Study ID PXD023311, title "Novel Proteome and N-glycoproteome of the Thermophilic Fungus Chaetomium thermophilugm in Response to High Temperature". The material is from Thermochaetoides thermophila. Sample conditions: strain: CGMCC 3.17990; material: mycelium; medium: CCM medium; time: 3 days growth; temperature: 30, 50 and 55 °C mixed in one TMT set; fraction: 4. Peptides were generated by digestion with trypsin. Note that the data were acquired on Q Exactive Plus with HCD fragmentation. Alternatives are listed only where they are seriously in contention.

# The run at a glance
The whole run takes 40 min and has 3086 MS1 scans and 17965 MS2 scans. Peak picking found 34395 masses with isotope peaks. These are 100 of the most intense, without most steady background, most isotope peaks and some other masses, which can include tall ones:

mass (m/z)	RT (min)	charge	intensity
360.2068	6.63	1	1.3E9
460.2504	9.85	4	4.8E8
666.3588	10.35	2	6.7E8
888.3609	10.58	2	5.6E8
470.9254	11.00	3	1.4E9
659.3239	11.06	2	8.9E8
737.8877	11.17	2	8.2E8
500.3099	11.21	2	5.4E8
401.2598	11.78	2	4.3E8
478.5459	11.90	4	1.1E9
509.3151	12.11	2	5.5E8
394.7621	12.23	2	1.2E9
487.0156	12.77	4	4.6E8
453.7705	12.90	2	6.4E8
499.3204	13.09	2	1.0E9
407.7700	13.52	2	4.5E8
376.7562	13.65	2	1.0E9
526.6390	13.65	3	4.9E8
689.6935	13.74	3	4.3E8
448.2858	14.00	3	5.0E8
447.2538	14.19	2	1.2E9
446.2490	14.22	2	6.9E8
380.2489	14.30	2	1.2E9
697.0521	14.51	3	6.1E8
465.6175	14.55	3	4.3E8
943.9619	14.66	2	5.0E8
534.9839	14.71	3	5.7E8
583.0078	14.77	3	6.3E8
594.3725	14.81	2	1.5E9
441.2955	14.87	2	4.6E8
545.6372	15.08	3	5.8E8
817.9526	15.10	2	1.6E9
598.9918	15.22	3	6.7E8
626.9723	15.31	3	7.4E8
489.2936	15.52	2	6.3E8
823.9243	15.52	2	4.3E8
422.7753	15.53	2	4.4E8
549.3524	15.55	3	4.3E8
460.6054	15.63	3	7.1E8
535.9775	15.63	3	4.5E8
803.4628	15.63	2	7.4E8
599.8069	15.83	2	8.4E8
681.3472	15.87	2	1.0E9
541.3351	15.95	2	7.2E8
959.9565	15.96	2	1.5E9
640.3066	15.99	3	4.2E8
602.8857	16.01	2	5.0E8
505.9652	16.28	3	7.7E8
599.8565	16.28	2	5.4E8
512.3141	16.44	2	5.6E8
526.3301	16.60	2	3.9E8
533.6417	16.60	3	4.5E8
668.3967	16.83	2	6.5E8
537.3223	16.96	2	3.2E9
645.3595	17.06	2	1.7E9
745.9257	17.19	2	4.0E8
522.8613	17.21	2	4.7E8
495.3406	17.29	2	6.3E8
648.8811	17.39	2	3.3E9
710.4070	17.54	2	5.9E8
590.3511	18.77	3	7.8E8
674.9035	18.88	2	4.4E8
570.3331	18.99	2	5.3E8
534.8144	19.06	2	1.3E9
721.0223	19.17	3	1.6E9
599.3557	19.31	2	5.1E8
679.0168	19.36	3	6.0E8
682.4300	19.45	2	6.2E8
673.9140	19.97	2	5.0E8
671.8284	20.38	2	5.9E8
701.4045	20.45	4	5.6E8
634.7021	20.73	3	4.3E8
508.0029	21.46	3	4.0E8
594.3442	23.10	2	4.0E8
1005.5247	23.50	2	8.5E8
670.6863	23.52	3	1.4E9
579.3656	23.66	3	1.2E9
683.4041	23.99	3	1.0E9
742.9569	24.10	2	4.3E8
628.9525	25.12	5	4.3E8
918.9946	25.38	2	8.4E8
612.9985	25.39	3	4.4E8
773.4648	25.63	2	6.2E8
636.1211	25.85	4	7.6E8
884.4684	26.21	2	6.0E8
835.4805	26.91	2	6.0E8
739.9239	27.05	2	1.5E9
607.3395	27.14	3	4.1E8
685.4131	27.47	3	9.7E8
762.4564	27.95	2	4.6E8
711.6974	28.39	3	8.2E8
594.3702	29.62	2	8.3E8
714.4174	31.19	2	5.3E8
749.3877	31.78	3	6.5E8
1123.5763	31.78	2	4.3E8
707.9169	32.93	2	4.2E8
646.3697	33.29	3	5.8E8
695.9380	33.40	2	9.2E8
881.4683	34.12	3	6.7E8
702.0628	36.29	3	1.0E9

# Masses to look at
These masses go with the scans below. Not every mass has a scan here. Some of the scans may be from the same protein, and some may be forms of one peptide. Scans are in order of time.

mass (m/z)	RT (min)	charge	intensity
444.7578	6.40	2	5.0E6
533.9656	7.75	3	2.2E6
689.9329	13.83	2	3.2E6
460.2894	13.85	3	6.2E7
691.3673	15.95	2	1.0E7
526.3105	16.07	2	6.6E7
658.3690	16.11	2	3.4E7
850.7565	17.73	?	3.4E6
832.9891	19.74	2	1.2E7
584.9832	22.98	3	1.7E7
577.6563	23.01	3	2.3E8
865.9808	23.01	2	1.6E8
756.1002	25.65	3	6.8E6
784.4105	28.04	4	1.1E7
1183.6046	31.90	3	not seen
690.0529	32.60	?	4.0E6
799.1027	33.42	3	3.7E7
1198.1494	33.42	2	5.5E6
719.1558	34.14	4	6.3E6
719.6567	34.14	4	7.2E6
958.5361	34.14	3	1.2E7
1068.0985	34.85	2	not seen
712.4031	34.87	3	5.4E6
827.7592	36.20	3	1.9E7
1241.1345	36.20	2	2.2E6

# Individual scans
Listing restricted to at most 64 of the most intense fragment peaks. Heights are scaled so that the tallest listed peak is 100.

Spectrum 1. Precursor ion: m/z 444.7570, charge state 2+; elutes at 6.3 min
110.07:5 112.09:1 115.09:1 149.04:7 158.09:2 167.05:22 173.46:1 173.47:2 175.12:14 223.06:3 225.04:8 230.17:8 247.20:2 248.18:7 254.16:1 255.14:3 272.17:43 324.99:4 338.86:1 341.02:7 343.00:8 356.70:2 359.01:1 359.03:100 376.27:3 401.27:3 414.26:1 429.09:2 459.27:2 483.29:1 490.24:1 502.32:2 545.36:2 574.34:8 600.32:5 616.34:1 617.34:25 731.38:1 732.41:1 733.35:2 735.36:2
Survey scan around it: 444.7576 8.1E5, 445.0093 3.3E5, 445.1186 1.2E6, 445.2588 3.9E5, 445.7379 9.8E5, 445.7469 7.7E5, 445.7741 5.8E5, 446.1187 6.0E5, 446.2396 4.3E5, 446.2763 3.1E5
Peptide matches: no reliable match

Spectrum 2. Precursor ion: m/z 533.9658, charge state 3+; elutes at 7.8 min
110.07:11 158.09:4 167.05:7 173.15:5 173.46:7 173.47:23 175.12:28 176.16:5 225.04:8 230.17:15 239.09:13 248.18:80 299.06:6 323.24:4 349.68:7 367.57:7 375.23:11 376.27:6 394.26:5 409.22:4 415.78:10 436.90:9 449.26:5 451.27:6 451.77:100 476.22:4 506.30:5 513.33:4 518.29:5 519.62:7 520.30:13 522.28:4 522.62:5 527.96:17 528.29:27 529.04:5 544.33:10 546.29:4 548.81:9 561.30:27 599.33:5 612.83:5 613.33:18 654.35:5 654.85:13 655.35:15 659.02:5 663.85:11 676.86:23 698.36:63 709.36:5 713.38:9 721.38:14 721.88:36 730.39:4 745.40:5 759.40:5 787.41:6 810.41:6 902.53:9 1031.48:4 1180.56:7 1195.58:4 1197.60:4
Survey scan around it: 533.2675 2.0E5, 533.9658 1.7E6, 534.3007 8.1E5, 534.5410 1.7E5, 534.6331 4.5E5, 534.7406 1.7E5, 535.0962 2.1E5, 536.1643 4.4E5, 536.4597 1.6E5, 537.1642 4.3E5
Peptide matches: not identified

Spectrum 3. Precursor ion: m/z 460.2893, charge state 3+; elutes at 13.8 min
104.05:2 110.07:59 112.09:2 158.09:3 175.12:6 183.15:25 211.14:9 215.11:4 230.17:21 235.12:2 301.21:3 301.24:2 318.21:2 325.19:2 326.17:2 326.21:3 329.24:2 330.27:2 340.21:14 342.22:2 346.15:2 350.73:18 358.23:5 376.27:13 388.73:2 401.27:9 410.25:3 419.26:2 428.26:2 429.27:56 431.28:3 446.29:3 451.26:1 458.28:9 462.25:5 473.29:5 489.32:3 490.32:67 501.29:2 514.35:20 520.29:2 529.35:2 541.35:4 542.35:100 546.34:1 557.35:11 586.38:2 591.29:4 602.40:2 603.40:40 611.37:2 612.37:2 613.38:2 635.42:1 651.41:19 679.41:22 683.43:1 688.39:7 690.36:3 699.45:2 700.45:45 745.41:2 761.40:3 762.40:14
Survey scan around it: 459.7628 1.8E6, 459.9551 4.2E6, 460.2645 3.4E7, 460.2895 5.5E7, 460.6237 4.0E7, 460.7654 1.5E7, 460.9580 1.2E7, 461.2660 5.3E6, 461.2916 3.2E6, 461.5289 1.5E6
Peptide matches:
  [+229.1629]-AGALHPLNK[+229.1629] (prob. 0.99)
From: Phenylalanine--tRNA ligase alpha subunit (CTHT_0027130, G0S6W7, Chaetomium thermophilum)
Explained peaks: 110.07 = imm(H) | 183.15 = PL-CO internal | 211.14 = PL internal | 230.17 = whole tag | 235.12 = HP internal | 301.21 = b1 | 325.19 = PLN internal | 340.21 = b5++ | 342.22 = y4-NH3++ | 350.73 = y4++ | 358.23 = b2 | 376.27 = y1 | 388.73 = b6++ | 401.27 = a3 | 419.26 = y5++ | 429.27 = b3 | 462.25 = HPLN internal | 473.29 = y2-NH3 | 490.32 = y2 | 514.35 = a4 | 542.35 = b4 | 586.38 = y3-NH3 | 603.40 = y3 | 651.41 = a5 | 679.41 = b5 | 683.43 = y4-NH3 | 700.45 = y4

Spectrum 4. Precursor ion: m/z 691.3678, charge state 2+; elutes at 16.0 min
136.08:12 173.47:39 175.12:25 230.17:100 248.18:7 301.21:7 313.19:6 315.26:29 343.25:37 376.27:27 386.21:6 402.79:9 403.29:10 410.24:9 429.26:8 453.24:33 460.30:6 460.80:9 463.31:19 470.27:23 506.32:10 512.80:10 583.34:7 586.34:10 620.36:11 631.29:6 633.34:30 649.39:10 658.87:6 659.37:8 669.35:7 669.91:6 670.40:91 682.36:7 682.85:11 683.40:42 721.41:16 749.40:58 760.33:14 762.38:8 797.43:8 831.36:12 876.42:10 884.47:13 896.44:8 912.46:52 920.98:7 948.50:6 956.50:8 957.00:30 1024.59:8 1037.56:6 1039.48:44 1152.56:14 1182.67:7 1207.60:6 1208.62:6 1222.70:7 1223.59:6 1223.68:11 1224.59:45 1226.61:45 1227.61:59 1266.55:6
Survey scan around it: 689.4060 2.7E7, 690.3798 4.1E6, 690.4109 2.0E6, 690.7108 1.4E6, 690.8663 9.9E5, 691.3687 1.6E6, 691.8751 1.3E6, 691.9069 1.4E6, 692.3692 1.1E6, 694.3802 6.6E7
Peptide matches:
  [+229.1629]-IYNEYPPTR (prob. 0.99)
From: Proteasome subunit alpha type (CTHT_0013890, G0S1K1, Chaetomium thermophilum)
Explained peaks: 136.08 = imm(Y) | 175.12 = y1 | 230.17 = whole tag | 315.26 = a1 | 343.25 = b1 | 453.24 = y4-NH3 | 470.27 = y4 | 506.32 = b2 | 620.36 = b3 | 633.34 = y5 | 682.36 = p-H2O++ | 682.85 = p-NH3++ | 721.41 = a4 | 749.40 = b4 | 762.38 = y6 | 876.42 = y7 | 884.47 = a5 | 912.46 = b5 | 1039.48 = y8

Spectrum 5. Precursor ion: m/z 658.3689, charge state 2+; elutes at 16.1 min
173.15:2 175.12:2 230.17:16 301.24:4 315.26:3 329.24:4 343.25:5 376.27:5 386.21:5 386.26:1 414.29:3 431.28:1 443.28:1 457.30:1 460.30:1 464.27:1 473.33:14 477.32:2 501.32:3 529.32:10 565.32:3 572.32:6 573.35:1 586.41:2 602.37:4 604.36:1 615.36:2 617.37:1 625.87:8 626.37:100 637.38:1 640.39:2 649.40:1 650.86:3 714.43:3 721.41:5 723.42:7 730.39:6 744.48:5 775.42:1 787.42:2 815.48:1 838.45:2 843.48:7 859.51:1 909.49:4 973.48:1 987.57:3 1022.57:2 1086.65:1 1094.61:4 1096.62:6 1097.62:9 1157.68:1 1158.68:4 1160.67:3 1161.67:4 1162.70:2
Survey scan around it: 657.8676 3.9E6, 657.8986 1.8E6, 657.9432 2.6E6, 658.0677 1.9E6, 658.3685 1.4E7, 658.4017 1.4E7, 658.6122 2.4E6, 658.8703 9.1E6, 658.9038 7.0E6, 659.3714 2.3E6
Peptide matches:
  [+229.1629]-LADM[+15.9949]YTK[+229.1629] (prob. 0.90)
From: Isovaleryl-CoA dehydrogenase-like protein (CTHT_0013310, G0S1E5, Chaetomium thermophilum)
Explained peaks: 230.17 = whole tag | 315.26 = a1 | 343.25 = b1 | 376.27 = y1 | 414.29 = b2 | 477.32 = y2 | 501.32 = a3 | 529.32 = b3 | 626.37 = p-CH4SO++ | 640.39 = y3 | 723.42 = y4-CH4SO | 775.42 = b5-CH4SO | 787.42 = y4 | 838.45 = y5-CH4SO | 909.49 = y6-CH4SO | 973.48 = y6
Another precursor seems to contribute: [+229.1629]-VGADSALPK[+229.1629], charge 2, m/z 658.40; its peaks: 386.26 = b2 | 457.30 = b3 | 473.33 = y2 | 572.32 = b4 | 586.41 = y3 | 730.39 = b6 | 744.48 = y5 | 843.48 = b7 | 859.51 = y6 | 987.57 = y8

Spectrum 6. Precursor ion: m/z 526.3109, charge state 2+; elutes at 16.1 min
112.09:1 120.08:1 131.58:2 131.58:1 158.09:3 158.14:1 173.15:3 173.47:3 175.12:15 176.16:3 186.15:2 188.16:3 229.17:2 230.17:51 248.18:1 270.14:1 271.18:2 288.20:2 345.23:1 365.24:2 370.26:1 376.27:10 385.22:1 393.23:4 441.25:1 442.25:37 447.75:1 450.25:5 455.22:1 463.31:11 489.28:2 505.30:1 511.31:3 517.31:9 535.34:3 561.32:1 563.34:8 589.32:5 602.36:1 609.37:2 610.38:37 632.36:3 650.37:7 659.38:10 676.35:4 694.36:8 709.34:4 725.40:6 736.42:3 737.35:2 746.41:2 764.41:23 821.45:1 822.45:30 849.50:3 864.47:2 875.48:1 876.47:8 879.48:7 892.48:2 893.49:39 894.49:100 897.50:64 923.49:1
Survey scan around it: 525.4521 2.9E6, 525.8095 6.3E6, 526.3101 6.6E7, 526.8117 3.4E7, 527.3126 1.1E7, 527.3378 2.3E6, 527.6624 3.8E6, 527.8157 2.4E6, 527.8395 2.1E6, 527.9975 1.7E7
Peptide matches:
  [+229.1629]-YGISNIR (prob. 0.90)
From: Phenylalanine--tRNA ligase alpha subunit (CTHT_0027130, G0S6W7, Chaetomium thermophilum)
Explained peaks: 112.09 = imm(R-NH3) | 158.09 = y1-NH3 | 175.12 = y1 | 230.17 = whole tag | 271.18 = y2-NH3 | 288.20 = y2 | 365.24 = a1 | 385.22 = y3-NH3 | 393.23 = b1 | 450.25 = b2 | 489.28 = y4 | 517.31 = p-H2O++ | 535.34 = a3 | 563.34 = b3 | 602.36 = y5 | 632.36 = b4-H2O | 650.37 = b4 | 659.38 = y6 | 736.42 = a5 | 746.41 = b5-H2O | 764.41 = b5

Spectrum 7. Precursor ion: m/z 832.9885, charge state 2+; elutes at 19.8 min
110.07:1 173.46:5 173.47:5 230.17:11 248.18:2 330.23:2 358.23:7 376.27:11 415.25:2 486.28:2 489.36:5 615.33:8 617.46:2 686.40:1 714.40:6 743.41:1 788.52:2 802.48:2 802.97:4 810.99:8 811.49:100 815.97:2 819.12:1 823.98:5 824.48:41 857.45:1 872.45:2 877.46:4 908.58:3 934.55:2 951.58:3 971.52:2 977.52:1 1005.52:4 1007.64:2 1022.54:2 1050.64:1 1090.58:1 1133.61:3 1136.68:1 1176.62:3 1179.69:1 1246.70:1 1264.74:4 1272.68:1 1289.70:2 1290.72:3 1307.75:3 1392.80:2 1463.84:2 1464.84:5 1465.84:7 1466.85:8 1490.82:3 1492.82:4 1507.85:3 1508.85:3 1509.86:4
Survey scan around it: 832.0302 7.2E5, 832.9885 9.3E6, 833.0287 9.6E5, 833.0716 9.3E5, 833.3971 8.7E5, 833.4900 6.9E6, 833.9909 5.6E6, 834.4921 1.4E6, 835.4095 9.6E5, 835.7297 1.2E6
Peptide matches: no peptide assigned

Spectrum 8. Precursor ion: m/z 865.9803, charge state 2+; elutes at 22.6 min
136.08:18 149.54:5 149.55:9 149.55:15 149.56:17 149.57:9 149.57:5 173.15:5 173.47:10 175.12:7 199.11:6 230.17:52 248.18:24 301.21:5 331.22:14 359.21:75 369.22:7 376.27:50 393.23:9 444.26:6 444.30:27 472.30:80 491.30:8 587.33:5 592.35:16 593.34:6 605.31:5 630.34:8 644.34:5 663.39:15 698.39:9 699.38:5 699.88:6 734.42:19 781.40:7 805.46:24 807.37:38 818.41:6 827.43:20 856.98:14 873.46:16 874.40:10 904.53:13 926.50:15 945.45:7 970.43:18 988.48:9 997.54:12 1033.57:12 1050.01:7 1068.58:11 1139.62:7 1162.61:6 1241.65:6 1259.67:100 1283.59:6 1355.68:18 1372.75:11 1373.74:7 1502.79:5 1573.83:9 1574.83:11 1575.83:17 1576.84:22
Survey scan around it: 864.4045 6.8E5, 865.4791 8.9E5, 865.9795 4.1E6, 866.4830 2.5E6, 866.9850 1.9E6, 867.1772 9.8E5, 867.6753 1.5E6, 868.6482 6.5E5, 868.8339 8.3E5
Peptide matches:
  [+229.1629]-EIPEEVAAATDK[+229.1629] (prob. 0.99)
From: Isovaleryl-CoA dehydrogenase-like protein (CTHT_0013310, G0S1E5, Chaetomium thermophilum)
Explained peaks: 230.17 = whole tag | 331.22 = a1 | 359.21 = b1 | 376.27 = y1 | 444.30 = a2 | 472.30 = b2 | 491.30 = y2 | 592.35 = y3 | 630.34 = y10++ | 663.39 = y4 | 698.39 = b4 | 734.42 = y5 | 805.46 = y6 | 827.43 = b5 | 856.98 = p-H2O++ | 904.53 = y7 | 926.50 = b6 | 997.54 = b7 | 1033.57 = y8 | 1068.58 = b8 | 1139.62 = b9 | 1162.61 = y9 | 1241.65 = y10-H2O | 1259.67 = y10 | 1355.68 = b11 | 1372.75 = y11

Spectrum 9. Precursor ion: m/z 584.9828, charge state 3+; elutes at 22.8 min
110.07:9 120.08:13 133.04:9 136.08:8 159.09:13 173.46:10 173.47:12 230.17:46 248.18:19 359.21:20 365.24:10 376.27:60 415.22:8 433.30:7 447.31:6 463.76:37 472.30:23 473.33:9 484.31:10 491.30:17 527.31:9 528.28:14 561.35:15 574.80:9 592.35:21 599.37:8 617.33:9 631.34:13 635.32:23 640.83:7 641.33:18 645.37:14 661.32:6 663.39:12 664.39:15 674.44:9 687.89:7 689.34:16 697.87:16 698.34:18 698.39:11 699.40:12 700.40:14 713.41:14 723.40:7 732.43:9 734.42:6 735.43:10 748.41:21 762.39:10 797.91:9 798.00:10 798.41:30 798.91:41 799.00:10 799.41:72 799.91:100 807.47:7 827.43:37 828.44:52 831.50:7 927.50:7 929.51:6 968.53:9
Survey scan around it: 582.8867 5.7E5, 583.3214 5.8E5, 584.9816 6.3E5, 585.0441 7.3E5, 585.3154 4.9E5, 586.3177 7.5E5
Peptide matches: unassigned

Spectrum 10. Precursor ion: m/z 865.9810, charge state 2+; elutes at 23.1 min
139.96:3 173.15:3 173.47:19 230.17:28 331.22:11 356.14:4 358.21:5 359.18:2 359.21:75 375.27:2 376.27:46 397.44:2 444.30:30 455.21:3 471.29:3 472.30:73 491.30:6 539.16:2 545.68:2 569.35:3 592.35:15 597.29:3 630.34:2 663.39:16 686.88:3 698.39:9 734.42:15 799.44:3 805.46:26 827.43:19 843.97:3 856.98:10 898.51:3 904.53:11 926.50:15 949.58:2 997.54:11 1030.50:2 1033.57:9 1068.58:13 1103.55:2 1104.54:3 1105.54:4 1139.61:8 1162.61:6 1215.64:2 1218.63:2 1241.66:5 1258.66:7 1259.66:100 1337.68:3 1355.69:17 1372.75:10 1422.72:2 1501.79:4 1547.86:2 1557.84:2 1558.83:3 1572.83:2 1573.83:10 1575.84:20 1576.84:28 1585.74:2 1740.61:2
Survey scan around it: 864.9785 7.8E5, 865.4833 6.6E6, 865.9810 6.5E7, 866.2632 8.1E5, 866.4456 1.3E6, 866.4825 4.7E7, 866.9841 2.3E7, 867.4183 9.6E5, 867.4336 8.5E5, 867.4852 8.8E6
Same precursor as scan 8. The peaks in common include that scan's y5, y6, y7, y8, y9, y10, y10++ and y11.
Peptide matches:
  [+229.1629]-EIPEEVAAATDK[+229.1629] (prob. 0.99)
From: Isovaleryl-CoA dehydrogenase-like protein (CTHT_0013310, G0S1E5, Chaetomium thermophilum)
Explained peaks: 230.17 = whole tag | 331.22 = a1 | 356.14 = PEE internal | 359.21 = b1 | 376.27 = y1 | 444.30 = a2 | 455.21 = PEEV internal | 472.30 = b2 | 491.30 = y2 | 569.35 = b3 | 592.35 = y3 | 597.29 = PEEVAA internal | 630.34 = y10++ | 663.39 = y4 | 686.88 = y11++ | 698.39 = b4 | 734.42 = y5 | 799.44 = a5 | 805.46 = y6 | 827.43 = b5 | 856.98 = p-H2O++ | 898.51 = a6 | 904.53 = y7 | 926.50 = b6 | 997.54 = b7 | 1033.57 = y8 | 1068.58 = b8 | 1139.61 = b9 | 1162.61 = y9 | 1241.66 = y10-H2O | 1259.66 = y10 | 1337.68 = b11-H2O | 1355.69 = b11 | 1372.75 = y11

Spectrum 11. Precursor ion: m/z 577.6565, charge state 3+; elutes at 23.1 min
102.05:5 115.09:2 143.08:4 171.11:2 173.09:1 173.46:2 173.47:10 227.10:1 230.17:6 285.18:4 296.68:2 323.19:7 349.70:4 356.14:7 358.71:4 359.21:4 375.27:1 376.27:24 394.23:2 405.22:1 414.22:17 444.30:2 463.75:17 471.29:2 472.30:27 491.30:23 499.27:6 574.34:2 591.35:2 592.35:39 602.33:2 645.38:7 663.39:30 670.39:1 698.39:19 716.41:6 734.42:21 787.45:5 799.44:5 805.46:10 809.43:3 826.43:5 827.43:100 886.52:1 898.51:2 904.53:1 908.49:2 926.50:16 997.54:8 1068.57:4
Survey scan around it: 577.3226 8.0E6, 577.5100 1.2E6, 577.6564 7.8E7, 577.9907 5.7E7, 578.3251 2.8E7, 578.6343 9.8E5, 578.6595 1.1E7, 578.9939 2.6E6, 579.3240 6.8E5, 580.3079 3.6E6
The same neutral mass as scan 10, at another charge and at about the same time. Recurring here: that scan's b8, y1, y2, y3, y4, y5, y6 and y7.
Peptide matches:
  [+229.1629]-EIPEEVAAATDK[+229.1629] (prob. 0.99)
From: Isovaleryl-CoA dehydrogenase-like protein (CTHT_0013310, G0S1E5, Chaetomium thermophilum)
Explained peaks: 102.05 = imm(E) | 115.09 = AA-CO internal | 143.08 = AA internal | 171.11 = VA internal | 173.09 = AT internal | 227.10 = PE internal | 230.17 = whole tag | 296.68 = y3++ | 323.19 = y4-H2O++ | 356.14 = PEE internal | 358.71 = y5-H2O++ | 359.21 = b1 | 376.27 = y1 | 394.23 = y6-H2O++ | 444.30 = a2 | 472.30 = b2 | 491.30 = y2 | 574.34 = y3-H2O | 592.35 = y3 | 645.38 = y4-H2O | 663.39 = y4 | 670.39 = a4 | 698.39 = b4 | 716.41 = y5-H2O | 734.42 = y5 | 787.45 = y6-H2O | 799.44 = a5 | 805.46 = y6 | 809.43 = b5-H2O | 827.43 = b5 | 886.52 = y7-H2O | 898.51 = a6 | 904.53 = y7 | 908.49 = b6-H2O | 926.50 = b6 | 997.54 = b7 | 1068.57 = b8

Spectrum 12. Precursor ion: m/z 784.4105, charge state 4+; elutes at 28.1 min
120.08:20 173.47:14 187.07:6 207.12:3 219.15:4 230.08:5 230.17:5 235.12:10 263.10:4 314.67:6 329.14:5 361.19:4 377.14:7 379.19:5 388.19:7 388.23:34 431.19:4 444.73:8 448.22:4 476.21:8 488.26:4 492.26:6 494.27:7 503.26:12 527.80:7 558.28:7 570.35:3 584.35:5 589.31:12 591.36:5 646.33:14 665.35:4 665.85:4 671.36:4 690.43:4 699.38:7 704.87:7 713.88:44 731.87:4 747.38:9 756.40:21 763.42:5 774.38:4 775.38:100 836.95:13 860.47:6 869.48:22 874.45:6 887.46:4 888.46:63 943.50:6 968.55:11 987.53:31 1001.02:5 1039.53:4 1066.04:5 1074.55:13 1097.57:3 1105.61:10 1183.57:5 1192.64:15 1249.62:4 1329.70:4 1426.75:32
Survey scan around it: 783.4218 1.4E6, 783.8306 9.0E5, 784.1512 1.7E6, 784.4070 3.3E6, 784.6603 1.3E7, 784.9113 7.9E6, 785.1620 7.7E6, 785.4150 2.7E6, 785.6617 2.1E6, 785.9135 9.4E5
Peptide matches:
  [+229.1629]-GSNTGELVFDNVFVPHSHVLGPVN[+0.9840]GGVR (prob. 0.99)
From: Isovaleryl-CoA dehydrogenase-like protein (CTHT_0013310, G0S1E5, Chaetomium thermophilum)
Explained peaks: 120.08 = imm(F) | 187.07 = GE internal | 207.12 = PH-CO internal | 230.08 = DN internal | 230.17 = whole tag | 235.12 = PH internal | 263.10 = FD internal | 329.14 = DNV internal | 361.19 = NVF internal | 377.14 = FDN internal | 388.23 = y4 | 476.21 = VFDN internal | 488.26 = b3 | 503.26 = y5 | 558.28 = PHSHV internal | 589.31 = b4 | 646.33 = b5 | 665.35 = y13++ | 665.85 = y13++ isotope | 671.36 = PHSHVL internal | 699.38 = y7 | 704.87 = y14-H2O++ | 713.88 = y14++ | 747.38 = a6 | 756.40 = y8 | 763.42 = y15++ | 775.38 = b6 | 836.95 = y16++ | 860.47 = a7 | 869.48 = y9 | 888.46 = b7 | 943.50 = y18++ | 968.55 = y10 | 987.53 = b8 | 1001.02 = y19++ | 1066.04 = y20-NH3++ | 1074.55 = y20++ | 1105.61 = y11 | 1192.64 = y12 | 1249.62 = b10 | 1329.70 = y13 | 1426.75 = y14

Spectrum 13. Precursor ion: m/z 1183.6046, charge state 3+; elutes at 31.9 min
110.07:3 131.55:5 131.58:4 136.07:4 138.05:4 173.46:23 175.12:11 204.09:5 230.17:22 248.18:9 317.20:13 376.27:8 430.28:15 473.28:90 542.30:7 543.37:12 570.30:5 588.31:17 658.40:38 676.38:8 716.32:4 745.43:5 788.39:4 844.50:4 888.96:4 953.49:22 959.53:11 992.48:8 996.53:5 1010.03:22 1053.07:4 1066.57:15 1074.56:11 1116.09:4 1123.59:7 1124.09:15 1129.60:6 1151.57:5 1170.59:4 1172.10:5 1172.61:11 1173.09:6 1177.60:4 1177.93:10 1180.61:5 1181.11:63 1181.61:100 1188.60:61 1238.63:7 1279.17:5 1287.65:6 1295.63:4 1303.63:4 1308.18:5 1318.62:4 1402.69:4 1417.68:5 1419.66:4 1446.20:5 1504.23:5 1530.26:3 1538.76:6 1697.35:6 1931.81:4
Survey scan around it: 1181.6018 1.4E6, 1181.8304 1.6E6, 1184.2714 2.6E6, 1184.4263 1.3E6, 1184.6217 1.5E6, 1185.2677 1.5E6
Peptide matches:
  [+229.1629]-SLIDSVDDDETK[+229.1629]ELINDPVGFAEN[+0.9840]GLQR (prob. 0.99)
From: Putative RNA binding protein (CTHT_0014730, G0S1T3, Chaetomium thermophilum)
Explained peaks: 175.12 = y1 | 230.17 = whole tag | 317.20 = b1 | 430.28 = b2 | 473.28 = y4 | 543.37 = b3 | 588.31 = y5 | 658.40 = b4 | 745.43 = b5 | 788.39 = y7 | 844.50 = b6 | 888.96 = b12++ | 953.49 = b13++ | 959.53 = b7 | 992.48 = y9 | 1010.03 = b14++ | 1066.57 = b15++ | 1074.56 = b8 | 1116.09 = y18++ | 1123.59 = b16++ | 1124.09 = b16++ isotope | 1170.59 = y11-H2O | 1172.10 = b17-H2O++ | 1172.61 = b17-H2O++ isotope | 1177.60 = p-H2O+++ | 1177.93 = p-NH3+++ | 1180.61 = y19++ | 1181.11 = b17++ | 1181.61 = b17++ isotope | 1188.60 = y11 | 1279.17 = b19++ | 1295.63 = y21++ | 1303.63 = y12 | 1318.62 = b10 | 1402.69 = y23++ | 1417.68 = y13 | 1419.66 = b11 | 1446.20 = y24++ | 1530.26 = b24-NH3++ | 1538.76 = b24++

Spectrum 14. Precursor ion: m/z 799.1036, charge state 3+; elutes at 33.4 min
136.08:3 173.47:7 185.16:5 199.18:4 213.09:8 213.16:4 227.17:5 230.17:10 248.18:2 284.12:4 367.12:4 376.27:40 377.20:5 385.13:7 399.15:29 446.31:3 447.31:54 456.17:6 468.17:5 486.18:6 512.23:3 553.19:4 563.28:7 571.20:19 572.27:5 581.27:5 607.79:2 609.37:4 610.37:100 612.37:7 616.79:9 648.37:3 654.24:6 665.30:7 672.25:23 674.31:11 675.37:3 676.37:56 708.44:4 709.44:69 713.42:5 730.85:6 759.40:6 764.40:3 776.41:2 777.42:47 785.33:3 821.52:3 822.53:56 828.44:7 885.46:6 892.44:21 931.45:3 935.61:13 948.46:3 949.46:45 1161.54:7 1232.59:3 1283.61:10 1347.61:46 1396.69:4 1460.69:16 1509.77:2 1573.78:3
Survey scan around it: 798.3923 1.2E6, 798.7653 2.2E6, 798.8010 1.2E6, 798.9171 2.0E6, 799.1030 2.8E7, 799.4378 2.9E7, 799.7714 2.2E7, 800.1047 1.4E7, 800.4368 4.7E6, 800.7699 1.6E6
Peptide matches:
  [+229.1629]-M[+15.9949]WITN[+0.9840]GPDADLIIVYAK[+229.1629] (prob. 0.99)
From: Isovaleryl-CoA dehydrogenase-like protein (CTHT_0013310, G0S1E5, Chaetomium thermophilum)
Explained peaks: 136.08 = imm(Y) | 185.16 = IV-CO internal | 199.18 = LI-CO internal | 213.09 = PD internal | 213.16 = IV internal | 227.17 = LI internal | 230.17 = whole tag | 284.12 = PDA internal | 376.27 = y1 | 377.20 = b1 | 385.13 = N[+0.9840]GPD internal | 399.15 = PDAD internal | 447.31 = y2 | 512.23 = PDADL internal | 563.28 = b2 | 609.37 = y9-NH3++ | 610.37 = y3 | 612.37 = b3-CH4SO | 648.37 = a3 | 676.37 = b3 | 709.44 = y4 | 713.42 = b4-CH4SO | 759.40 = b4-H2O | 777.42 = b4 | 822.53 = y5 | 828.44 = b5-CH4SO | 885.46 = b6-CH4SO | 892.44 = b5 | 931.45 = b6-H2O | 935.61 = y6 | 949.46 = b6 | 1161.54 = b8 | 1232.59 = b9 | 1283.61 = b10-CH4SO | 1347.61 = b10 | 1396.69 = b11-CH4SO | 1460.69 = b11 | 1509.77 = b12-CH4SO | 1573.78 = b12

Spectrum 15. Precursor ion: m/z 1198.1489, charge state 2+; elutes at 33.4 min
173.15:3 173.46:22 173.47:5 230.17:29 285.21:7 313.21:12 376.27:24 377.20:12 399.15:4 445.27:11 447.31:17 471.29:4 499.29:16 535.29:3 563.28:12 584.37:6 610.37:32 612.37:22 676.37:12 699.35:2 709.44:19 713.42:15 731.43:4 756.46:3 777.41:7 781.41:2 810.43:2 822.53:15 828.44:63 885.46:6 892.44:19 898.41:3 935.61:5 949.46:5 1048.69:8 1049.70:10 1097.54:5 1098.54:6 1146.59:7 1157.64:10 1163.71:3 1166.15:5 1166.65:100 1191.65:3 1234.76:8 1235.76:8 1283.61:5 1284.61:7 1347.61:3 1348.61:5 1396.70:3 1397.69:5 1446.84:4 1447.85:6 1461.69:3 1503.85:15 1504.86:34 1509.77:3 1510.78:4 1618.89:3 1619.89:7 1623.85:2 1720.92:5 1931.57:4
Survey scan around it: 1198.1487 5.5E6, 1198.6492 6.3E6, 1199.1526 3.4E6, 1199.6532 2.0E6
The same neutral mass as scan 14, at another charge and at about the same time. The peaks in common include that scan's b6, b10, y1, y2, y3, y4, y5 and y6.
Peptide matches:
  [+229.1629]-M[+15.9949]WITN[+0.9840]GPDADLIIVYAK[+229.1629] (prob. 0.99)
From: Isovaleryl-CoA dehydrogenase-like protein (CTHT_0013310, G0S1E5, Chaetomium thermophilum)
Explained peaks: 230.17 = whole tag | 376.27 = y1 | 377.20 = b1 | 399.15 = PDAD internal | 447.31 = y2 | 499.29 = b2-CH4SO | 535.29 = a2 | 563.28 = b2 | 610.37 = y3 | 612.37 = b3-CH4SO | 676.37 = b3 | 709.44 = y4 | 713.42 = b4-CH4SO | 777.41 = b4 | 822.53 = y5 | 828.44 = b5-CH4SO | 885.46 = b6-CH4SO | 892.44 = b5 | 935.61 = y6 | 949.46 = b6 | 1048.69 = y7 | 1049.70 = y7 isotope | 1097.54 = b8-CH4SO | 1098.54 = b8-CH4SO isotope | 1163.71 = y8 | 1166.15 = p-CH4SO++ | 1234.76 = y9 | 1235.76 = y9 isotope | 1283.61 = b10-CH4SO | 1284.61 = b10-CH4SO isotope | 1347.61 = b10 | 1348.61 = b10 isotope | 1446.84 = y11 | 1447.85 = y11 isotope | 1503.85 = y12 | 1509.77 = b12-CH4SO | 1510.78 = b12-CH4SO isotope | 1618.89 = y13

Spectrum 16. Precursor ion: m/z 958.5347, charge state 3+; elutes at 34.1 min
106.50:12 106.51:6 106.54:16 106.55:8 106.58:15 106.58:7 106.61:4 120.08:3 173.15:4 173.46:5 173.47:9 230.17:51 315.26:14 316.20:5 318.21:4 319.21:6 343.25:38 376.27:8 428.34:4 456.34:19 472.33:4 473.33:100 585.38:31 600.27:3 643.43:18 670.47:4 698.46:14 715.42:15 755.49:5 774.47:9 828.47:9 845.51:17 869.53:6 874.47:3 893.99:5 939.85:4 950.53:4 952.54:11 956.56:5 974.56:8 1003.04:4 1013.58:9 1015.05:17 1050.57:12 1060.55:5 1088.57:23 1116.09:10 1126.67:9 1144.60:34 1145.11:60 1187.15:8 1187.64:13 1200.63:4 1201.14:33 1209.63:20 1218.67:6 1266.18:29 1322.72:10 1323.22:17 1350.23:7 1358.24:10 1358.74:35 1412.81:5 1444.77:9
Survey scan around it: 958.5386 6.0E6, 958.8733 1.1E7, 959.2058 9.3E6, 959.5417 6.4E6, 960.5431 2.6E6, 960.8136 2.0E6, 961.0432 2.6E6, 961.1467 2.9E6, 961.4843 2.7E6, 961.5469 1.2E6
Peptide matches:
  [+229.1629]-LIEIGNSGIFRPEMLEAMGLPK[+229.1629] (prob. 0.99)
From: Phenylalanine--tRNA ligase alpha subunit (CTHT_0027130, G0S6W7, Chaetomium thermophilum)
Explained peaks: 120.08 = imm(F) | 230.17 = whole tag | 315.26 = a1 | 343.25 = b1 | 376.27 = y1 | 428.34 = a2 | 456.34 = b2 | 473.33 = y2 | 585.38 = b3 | 600.27 = PEMLE internal | 643.43 = y4 | 670.47 = a4 | 698.46 = b4 | 715.42 = b11++ | 755.49 = b5 | 774.47 = y5 | 828.47 = b13++ | 845.51 = y6 | 869.53 = b6 | 874.47 = y13++ | 893.99 = b14++ | 950.53 = b15++ | 952.54 = p-H2O+++ | 956.56 = b7 | 974.56 = y7 | 1003.04 = y16++ | 1013.58 = b8 | 1015.05 = b16++ | 1050.57 = b17++ | 1088.57 = y18++ | 1116.09 = b18++ | 1126.67 = b9 | 1144.60 = b19++ | 1145.11 = y19++ | 1200.63 = y20-H2O++ | 1201.14 = b20++ | 1209.63 = y20++ | 1218.67 = y9 | 1266.18 = y21++ | 1412.81 = b11-NH3 | 1444.77 = y11

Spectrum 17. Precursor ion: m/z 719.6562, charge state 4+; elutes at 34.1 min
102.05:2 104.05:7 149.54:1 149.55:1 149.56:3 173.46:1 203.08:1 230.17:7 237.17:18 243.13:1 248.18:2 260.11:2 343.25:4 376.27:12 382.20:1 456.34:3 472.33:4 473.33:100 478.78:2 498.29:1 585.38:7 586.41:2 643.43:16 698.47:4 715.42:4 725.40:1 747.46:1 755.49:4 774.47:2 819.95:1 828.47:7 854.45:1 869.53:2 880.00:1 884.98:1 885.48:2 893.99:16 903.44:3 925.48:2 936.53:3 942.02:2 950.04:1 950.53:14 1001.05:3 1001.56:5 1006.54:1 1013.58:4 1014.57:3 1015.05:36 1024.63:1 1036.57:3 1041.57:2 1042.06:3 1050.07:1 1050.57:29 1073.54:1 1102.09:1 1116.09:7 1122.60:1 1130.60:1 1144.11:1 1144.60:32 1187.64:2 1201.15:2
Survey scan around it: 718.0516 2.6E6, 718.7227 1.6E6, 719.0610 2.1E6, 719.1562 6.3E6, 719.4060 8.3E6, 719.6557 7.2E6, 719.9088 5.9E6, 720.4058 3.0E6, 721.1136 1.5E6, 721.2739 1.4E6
Peptide matches:
  [+229.1629]-LIEIGNSGIFRPEMLEAMGLPK[+229.1629] picked at isotope +2 (prob. 0.99)
From: Phenylalanine--tRNA ligase alpha subunit (CTHT_0027130, G0S6W7, Chaetomium thermophilum)
Explained peaks: 102.05 = imm(E) | 104.05 = imm(M) | 203.08 = AM internal | 230.17 = whole tag | 237.17 = y2++ | 243.13 = IE internal | 260.11 = AMG internal | 343.25 = b1 | 376.27 = y1 | 456.34 = b2 | 473.33 = y2 | 585.38 = b3 | 586.41 = y3 | 643.43 = y4 | 698.47 = b4 | 715.42 = b11++ | 755.49 = b5 | 774.47 = y5 | 819.95 = b13-NH3++ | 828.47 = b13++ | 869.53 = b6 | 884.98 = b14-H2O++ | 885.48 = b14-NH3++ | 893.99 = b14++ | 942.02 = b15-NH3++ | 950.53 = b15++ | 1006.54 = b16-NH3++ | 1013.58 = b8 | 1015.05 = b16++ | 1041.57 = b17-H2O++ | 1042.06 = b17-NH3++ | 1050.57 = b17++ | 1116.09 = b18++ | 1144.60 = b19++ | 1201.15 = b20++

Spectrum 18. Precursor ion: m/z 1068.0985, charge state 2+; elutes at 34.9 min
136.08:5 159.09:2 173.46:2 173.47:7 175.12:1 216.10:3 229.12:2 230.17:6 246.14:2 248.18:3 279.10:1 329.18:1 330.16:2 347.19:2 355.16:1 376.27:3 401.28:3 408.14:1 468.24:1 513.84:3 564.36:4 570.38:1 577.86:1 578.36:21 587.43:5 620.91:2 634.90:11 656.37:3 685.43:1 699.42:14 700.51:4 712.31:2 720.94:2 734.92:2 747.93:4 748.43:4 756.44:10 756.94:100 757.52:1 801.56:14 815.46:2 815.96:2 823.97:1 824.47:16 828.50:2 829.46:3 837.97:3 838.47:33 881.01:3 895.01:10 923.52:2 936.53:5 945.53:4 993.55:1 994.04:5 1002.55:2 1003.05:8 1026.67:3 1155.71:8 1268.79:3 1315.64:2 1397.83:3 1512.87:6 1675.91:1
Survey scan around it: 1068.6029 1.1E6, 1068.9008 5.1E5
Peptide matches:
  [+229.1629]-K[+229.1629]LTPQEIEDYLTNL (prob. 0.99)
From: Proteasome subunit alpha type (CTHT_0013890, G0S1K1, Chaetomium thermophilum)
Explained peaks: 136.08 = imm(Y) | 216.10 = TN internal | 229.12 = y2-NH3 | 230.17 = whole tag | 246.14 = y2 | 279.10 = DY internal | 329.18 = y3-H2O | 330.16 = y3-NH3 | 347.19 = y3 | 355.16 = PQE internal | 408.14 = EDY internal | 468.24 = PQEI internal | 587.43 = b1 | 634.90 = b7++ | 699.42 = b8++ | 700.51 = b2 | 712.31 = PQEIED internal | 747.93 = b9-H2O++ | 748.43 = b9-H2O++ isotope | 756.94 = b9++ | 801.56 = b3 | 829.46 = b10-H2O++ | 838.47 = b10++ | 895.01 = b11++ | 936.53 = b12-H2O++ | 945.53 = b12++ | 993.55 = b13-H2O++ | 994.04 = b13-NH3++ | 1002.55 = b13++ | 1026.67 = b5 | 1155.71 = b6 | 1268.79 = b7 | 1397.83 = b8 | 1512.87 = b9 | 1675.91 = b10

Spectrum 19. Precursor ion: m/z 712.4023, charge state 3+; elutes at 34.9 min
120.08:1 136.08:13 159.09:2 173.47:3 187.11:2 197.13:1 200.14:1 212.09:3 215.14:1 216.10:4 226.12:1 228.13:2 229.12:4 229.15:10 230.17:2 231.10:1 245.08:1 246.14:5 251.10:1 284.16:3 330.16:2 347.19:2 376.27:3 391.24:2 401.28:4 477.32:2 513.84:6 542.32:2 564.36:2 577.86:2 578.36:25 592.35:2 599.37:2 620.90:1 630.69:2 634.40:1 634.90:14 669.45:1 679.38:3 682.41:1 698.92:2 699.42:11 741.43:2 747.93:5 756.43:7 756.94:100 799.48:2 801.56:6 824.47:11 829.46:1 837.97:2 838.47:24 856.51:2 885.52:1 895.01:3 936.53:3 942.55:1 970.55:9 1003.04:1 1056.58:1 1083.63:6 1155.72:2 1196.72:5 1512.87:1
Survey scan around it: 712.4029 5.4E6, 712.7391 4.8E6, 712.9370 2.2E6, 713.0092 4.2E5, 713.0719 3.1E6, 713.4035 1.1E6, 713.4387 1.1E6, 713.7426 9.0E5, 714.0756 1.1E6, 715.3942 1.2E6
The same neutral mass as scan 18, in a different charge state and at about the same time. The peaks in common include that scan's b7++, b8++, b9, b9++, b10++, b11++, y2 and y3.
Peptide matches:
  [+229.1629]-K[+229.1629]LTPQEIEDYLTNL (prob. 0.99)
From: Proteasome subunit alpha type (CTHT_0013890, G0S1K1, Chaetomium thermophilum)
Explained peaks: 136.08 = imm(Y) | 197.13 = LT-H2O internal | 215.14 = LT internal | 216.10 = TN internal | 226.12 = PQ internal | 228.13 = y2-H2O | 229.12 = y2-NH3 | 230.17 = whole tag | 245.08 = ED internal | 246.14 = y2 | 330.16 = y3-NH3 | 347.19 = y3 | 401.28 = b3++ | 513.84 = b5++ | 578.36 = b6++ | 634.90 = b7++ | 699.42 = b8++ | 747.93 = b9-H2O++ | 756.94 = b9++ | 801.56 = b3 | 829.46 = b10-H2O++ | 838.47 = b10++ | 895.01 = b11++ | 936.53 = b12-H2O++ | 1155.72 = b6 | 1512.87 = b9

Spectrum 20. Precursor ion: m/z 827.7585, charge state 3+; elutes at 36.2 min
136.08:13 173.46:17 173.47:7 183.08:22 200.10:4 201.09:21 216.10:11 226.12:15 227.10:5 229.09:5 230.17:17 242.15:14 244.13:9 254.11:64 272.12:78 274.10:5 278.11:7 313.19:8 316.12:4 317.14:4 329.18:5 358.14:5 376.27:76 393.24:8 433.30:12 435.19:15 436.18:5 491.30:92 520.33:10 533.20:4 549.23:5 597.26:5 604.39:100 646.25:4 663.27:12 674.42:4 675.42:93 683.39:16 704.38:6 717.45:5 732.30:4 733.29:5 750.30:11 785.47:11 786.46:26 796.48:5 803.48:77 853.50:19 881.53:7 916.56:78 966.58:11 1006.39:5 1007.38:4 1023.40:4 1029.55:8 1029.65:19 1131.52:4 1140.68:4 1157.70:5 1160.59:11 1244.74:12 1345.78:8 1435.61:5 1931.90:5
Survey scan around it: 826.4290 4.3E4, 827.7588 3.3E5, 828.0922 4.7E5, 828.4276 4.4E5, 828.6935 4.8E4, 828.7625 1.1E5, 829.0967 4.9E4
Peptide matches:
  [+42.0106]-ASAYNNSTGDLTSQILQALDK[+229.1629] (prob. 0.99)
From: Phenylalanine--tRNA ligase alpha subunit (CTHT_0027130, G0S6W7, Chaetomium thermophilum)
Explained peaks: 136.08 = imm(Y) | 183.08 = b2-H2O | 200.10 = QA internal | 201.09 = b2 | 216.10 = SQ internal | 229.09 = NN internal | 230.17 = whole tag | 242.15 = QI internal | 244.13 = a3 | 254.11 = b3-H2O | 272.12 = b3 | 274.10 = TGD internal | 278.11 = YN internal | 313.19 = LQA internal | 316.12 = NNS internal | 317.14 = TSQ internal | 329.18 = SQI internal | 376.27 = y1 | 393.24 = y5-H2O++ | 435.19 = b4 | 436.18 = SAYN internal | 491.30 = y2 | 549.23 = b5 | 604.39 = y3 | 646.25 = b6-NH3 | 663.27 = b6 | 675.42 = y4 | 732.30 = b7-H2O | 750.30 = b7 | 785.47 = y5-H2O | 786.46 = y5-NH3 | 803.48 = y5 | 916.56 = y6 | 1023.40 = b10 | 1029.65 = y7 | 1140.68 = y8-NH3 | 1157.70 = y8 | 1244.74 = y9 | 1345.78 = y10
Another precursor seems to contribute: [+229.1629]-DM[+15.9949]IVVPEMIGSVIGIYSGK[+229.1629], charge 3, m/z 828.13; its peaks: 433.30 = y2 | 520.33 = y3 | 683.39 = y4 | 704.38 = b4 | 796.48 = y5 | 853.50 = y6 | 966.58 = y7 | 1029.55 = b7 | 1160.59 = b8

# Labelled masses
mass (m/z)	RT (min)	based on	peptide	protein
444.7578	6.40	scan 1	unlabelled	-
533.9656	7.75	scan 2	unlabelled	-
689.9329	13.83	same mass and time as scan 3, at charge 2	[+229.1629]-AGALHPLNK[+229.1629]	Phenylalanine--tRNA ligase alpha subunit (G0S6W7)
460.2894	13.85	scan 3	[+229.1629]-AGALHPLNK[+229.1629]	Phenylalanine--tRNA ligase alpha subunit (G0S6W7)
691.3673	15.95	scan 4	[+229.1629]-IYNEYPPTR	Proteasome subunit alpha type (G0S1K1)
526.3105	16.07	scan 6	[+229.1629]-YGISNIR	Phenylalanine--tRNA ligase alpha subunit (G0S6W7)
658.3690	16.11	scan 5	[+229.1629]-LADM[+15.9949]YTK[+229.1629]	Isovaleryl-CoA dehydrogenase-like protein (G0S1E5)
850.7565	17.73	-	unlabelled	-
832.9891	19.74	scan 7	unlabelled	-
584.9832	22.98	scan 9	unlabelled	-
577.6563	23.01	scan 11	[+229.1629]-EIPEEVAAATDK[+229.1629]	Isovaleryl-CoA dehydrogenase-like protein (G0S1E5)
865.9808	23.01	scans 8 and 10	[+229.1629]-EIPEEVAAATDK[+229.1629]	Isovaleryl-CoA dehydrogenase-like protein (G0S1E5)
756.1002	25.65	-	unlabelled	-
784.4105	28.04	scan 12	[+229.1629]-GSNTGELVFDNVFVPHSHVLGPVN[+0.9840]GGVR	Isovaleryl-CoA dehydrogenase-like protein (G0S1E5)
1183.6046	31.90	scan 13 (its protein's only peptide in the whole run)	[+229.1629]-SLIDSVDDDETK[+229.1629]ELINDPVGFAEN[+0.9840]GLQR	Putative RNA binding protein (G0S1T3) (rests on one peptide)
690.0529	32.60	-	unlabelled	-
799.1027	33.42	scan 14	[+229.1629]-M[+15.9949]WITN[+0.9840]GPDADLIIVYAK[+229.1629]	Isovaleryl-CoA dehydrogenase-like protein (G0S1E5)
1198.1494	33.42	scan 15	[+229.1629]-M[+15.9949]WITN[+0.9840]GPDADLIIVYAK[+229.1629]	Isovaleryl-CoA dehydrogenase-like protein (G0S1E5)
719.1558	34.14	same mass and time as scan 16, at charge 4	[+229.1629]-LIEIGNSGIFRPEMLEAMGLPK[+229.1629]	Phenylalanine--tRNA ligase alpha subunit (G0S6W7)
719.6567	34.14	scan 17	[+229.1629]-LIEIGNSGIFRPEMLEAMGLPK[+229.1629] picked at isotope +2	Phenylalanine--tRNA ligase alpha subunit (G0S6W7)
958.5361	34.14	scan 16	[+229.1629]-LIEIGNSGIFRPEMLEAMGLPK[+229.1629]	Phenylalanine--tRNA ligase alpha subunit (G0S6W7)
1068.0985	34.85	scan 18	[+229.1629]-K[+229.1629]LTPQEIEDYLTNL	Proteasome subunit alpha type (G0S1K1)
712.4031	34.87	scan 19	[+229.1629]-K[+229.1629]LTPQEIEDYLTNL	Proteasome subunit alpha type (G0S1K1)
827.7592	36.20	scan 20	[+42.0106]-ASAYNNSTGDLTSQILQALDK[+229.1629]	Phenylalanine--tRNA ligase alpha subunit (G0S6W7)
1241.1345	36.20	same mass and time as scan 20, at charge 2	[+42.0106]-ASAYNNSTGDLTSQILQALDK[+229.1629]	Phenylalanine--tRNA ligase alpha subunit (G0S6W7)

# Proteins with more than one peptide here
- Scans 3, 6, 16, 17 and 20: 4 peptides of Phenylalanine--tRNA ligase alpha subunit (CTHT_0027130, G0S6W7, Chaetomium thermophilum). These scans cover residues 2-22, 201-209, 423-444 and 463-469 of its 492 residues.
- Scans 4, 18 and 19: 2 peptides of Proteasome subunit alpha type (CTHT_0013890, G0S1K1, Chaetomium thermophilum). These scans cover residues 100-108 and 270-283 of its 283 residues.
- Scans 5, 8, 10, 11, 12, 14 and 15: 4 peptides of Isovaleryl-CoA dehydrogenase-like protein (CTHT_0013310, G0S1E5, Chaetomium thermophilum). These scans cover residues 71-82, 204-220, 258-285 and 337-343 of its 439 residues.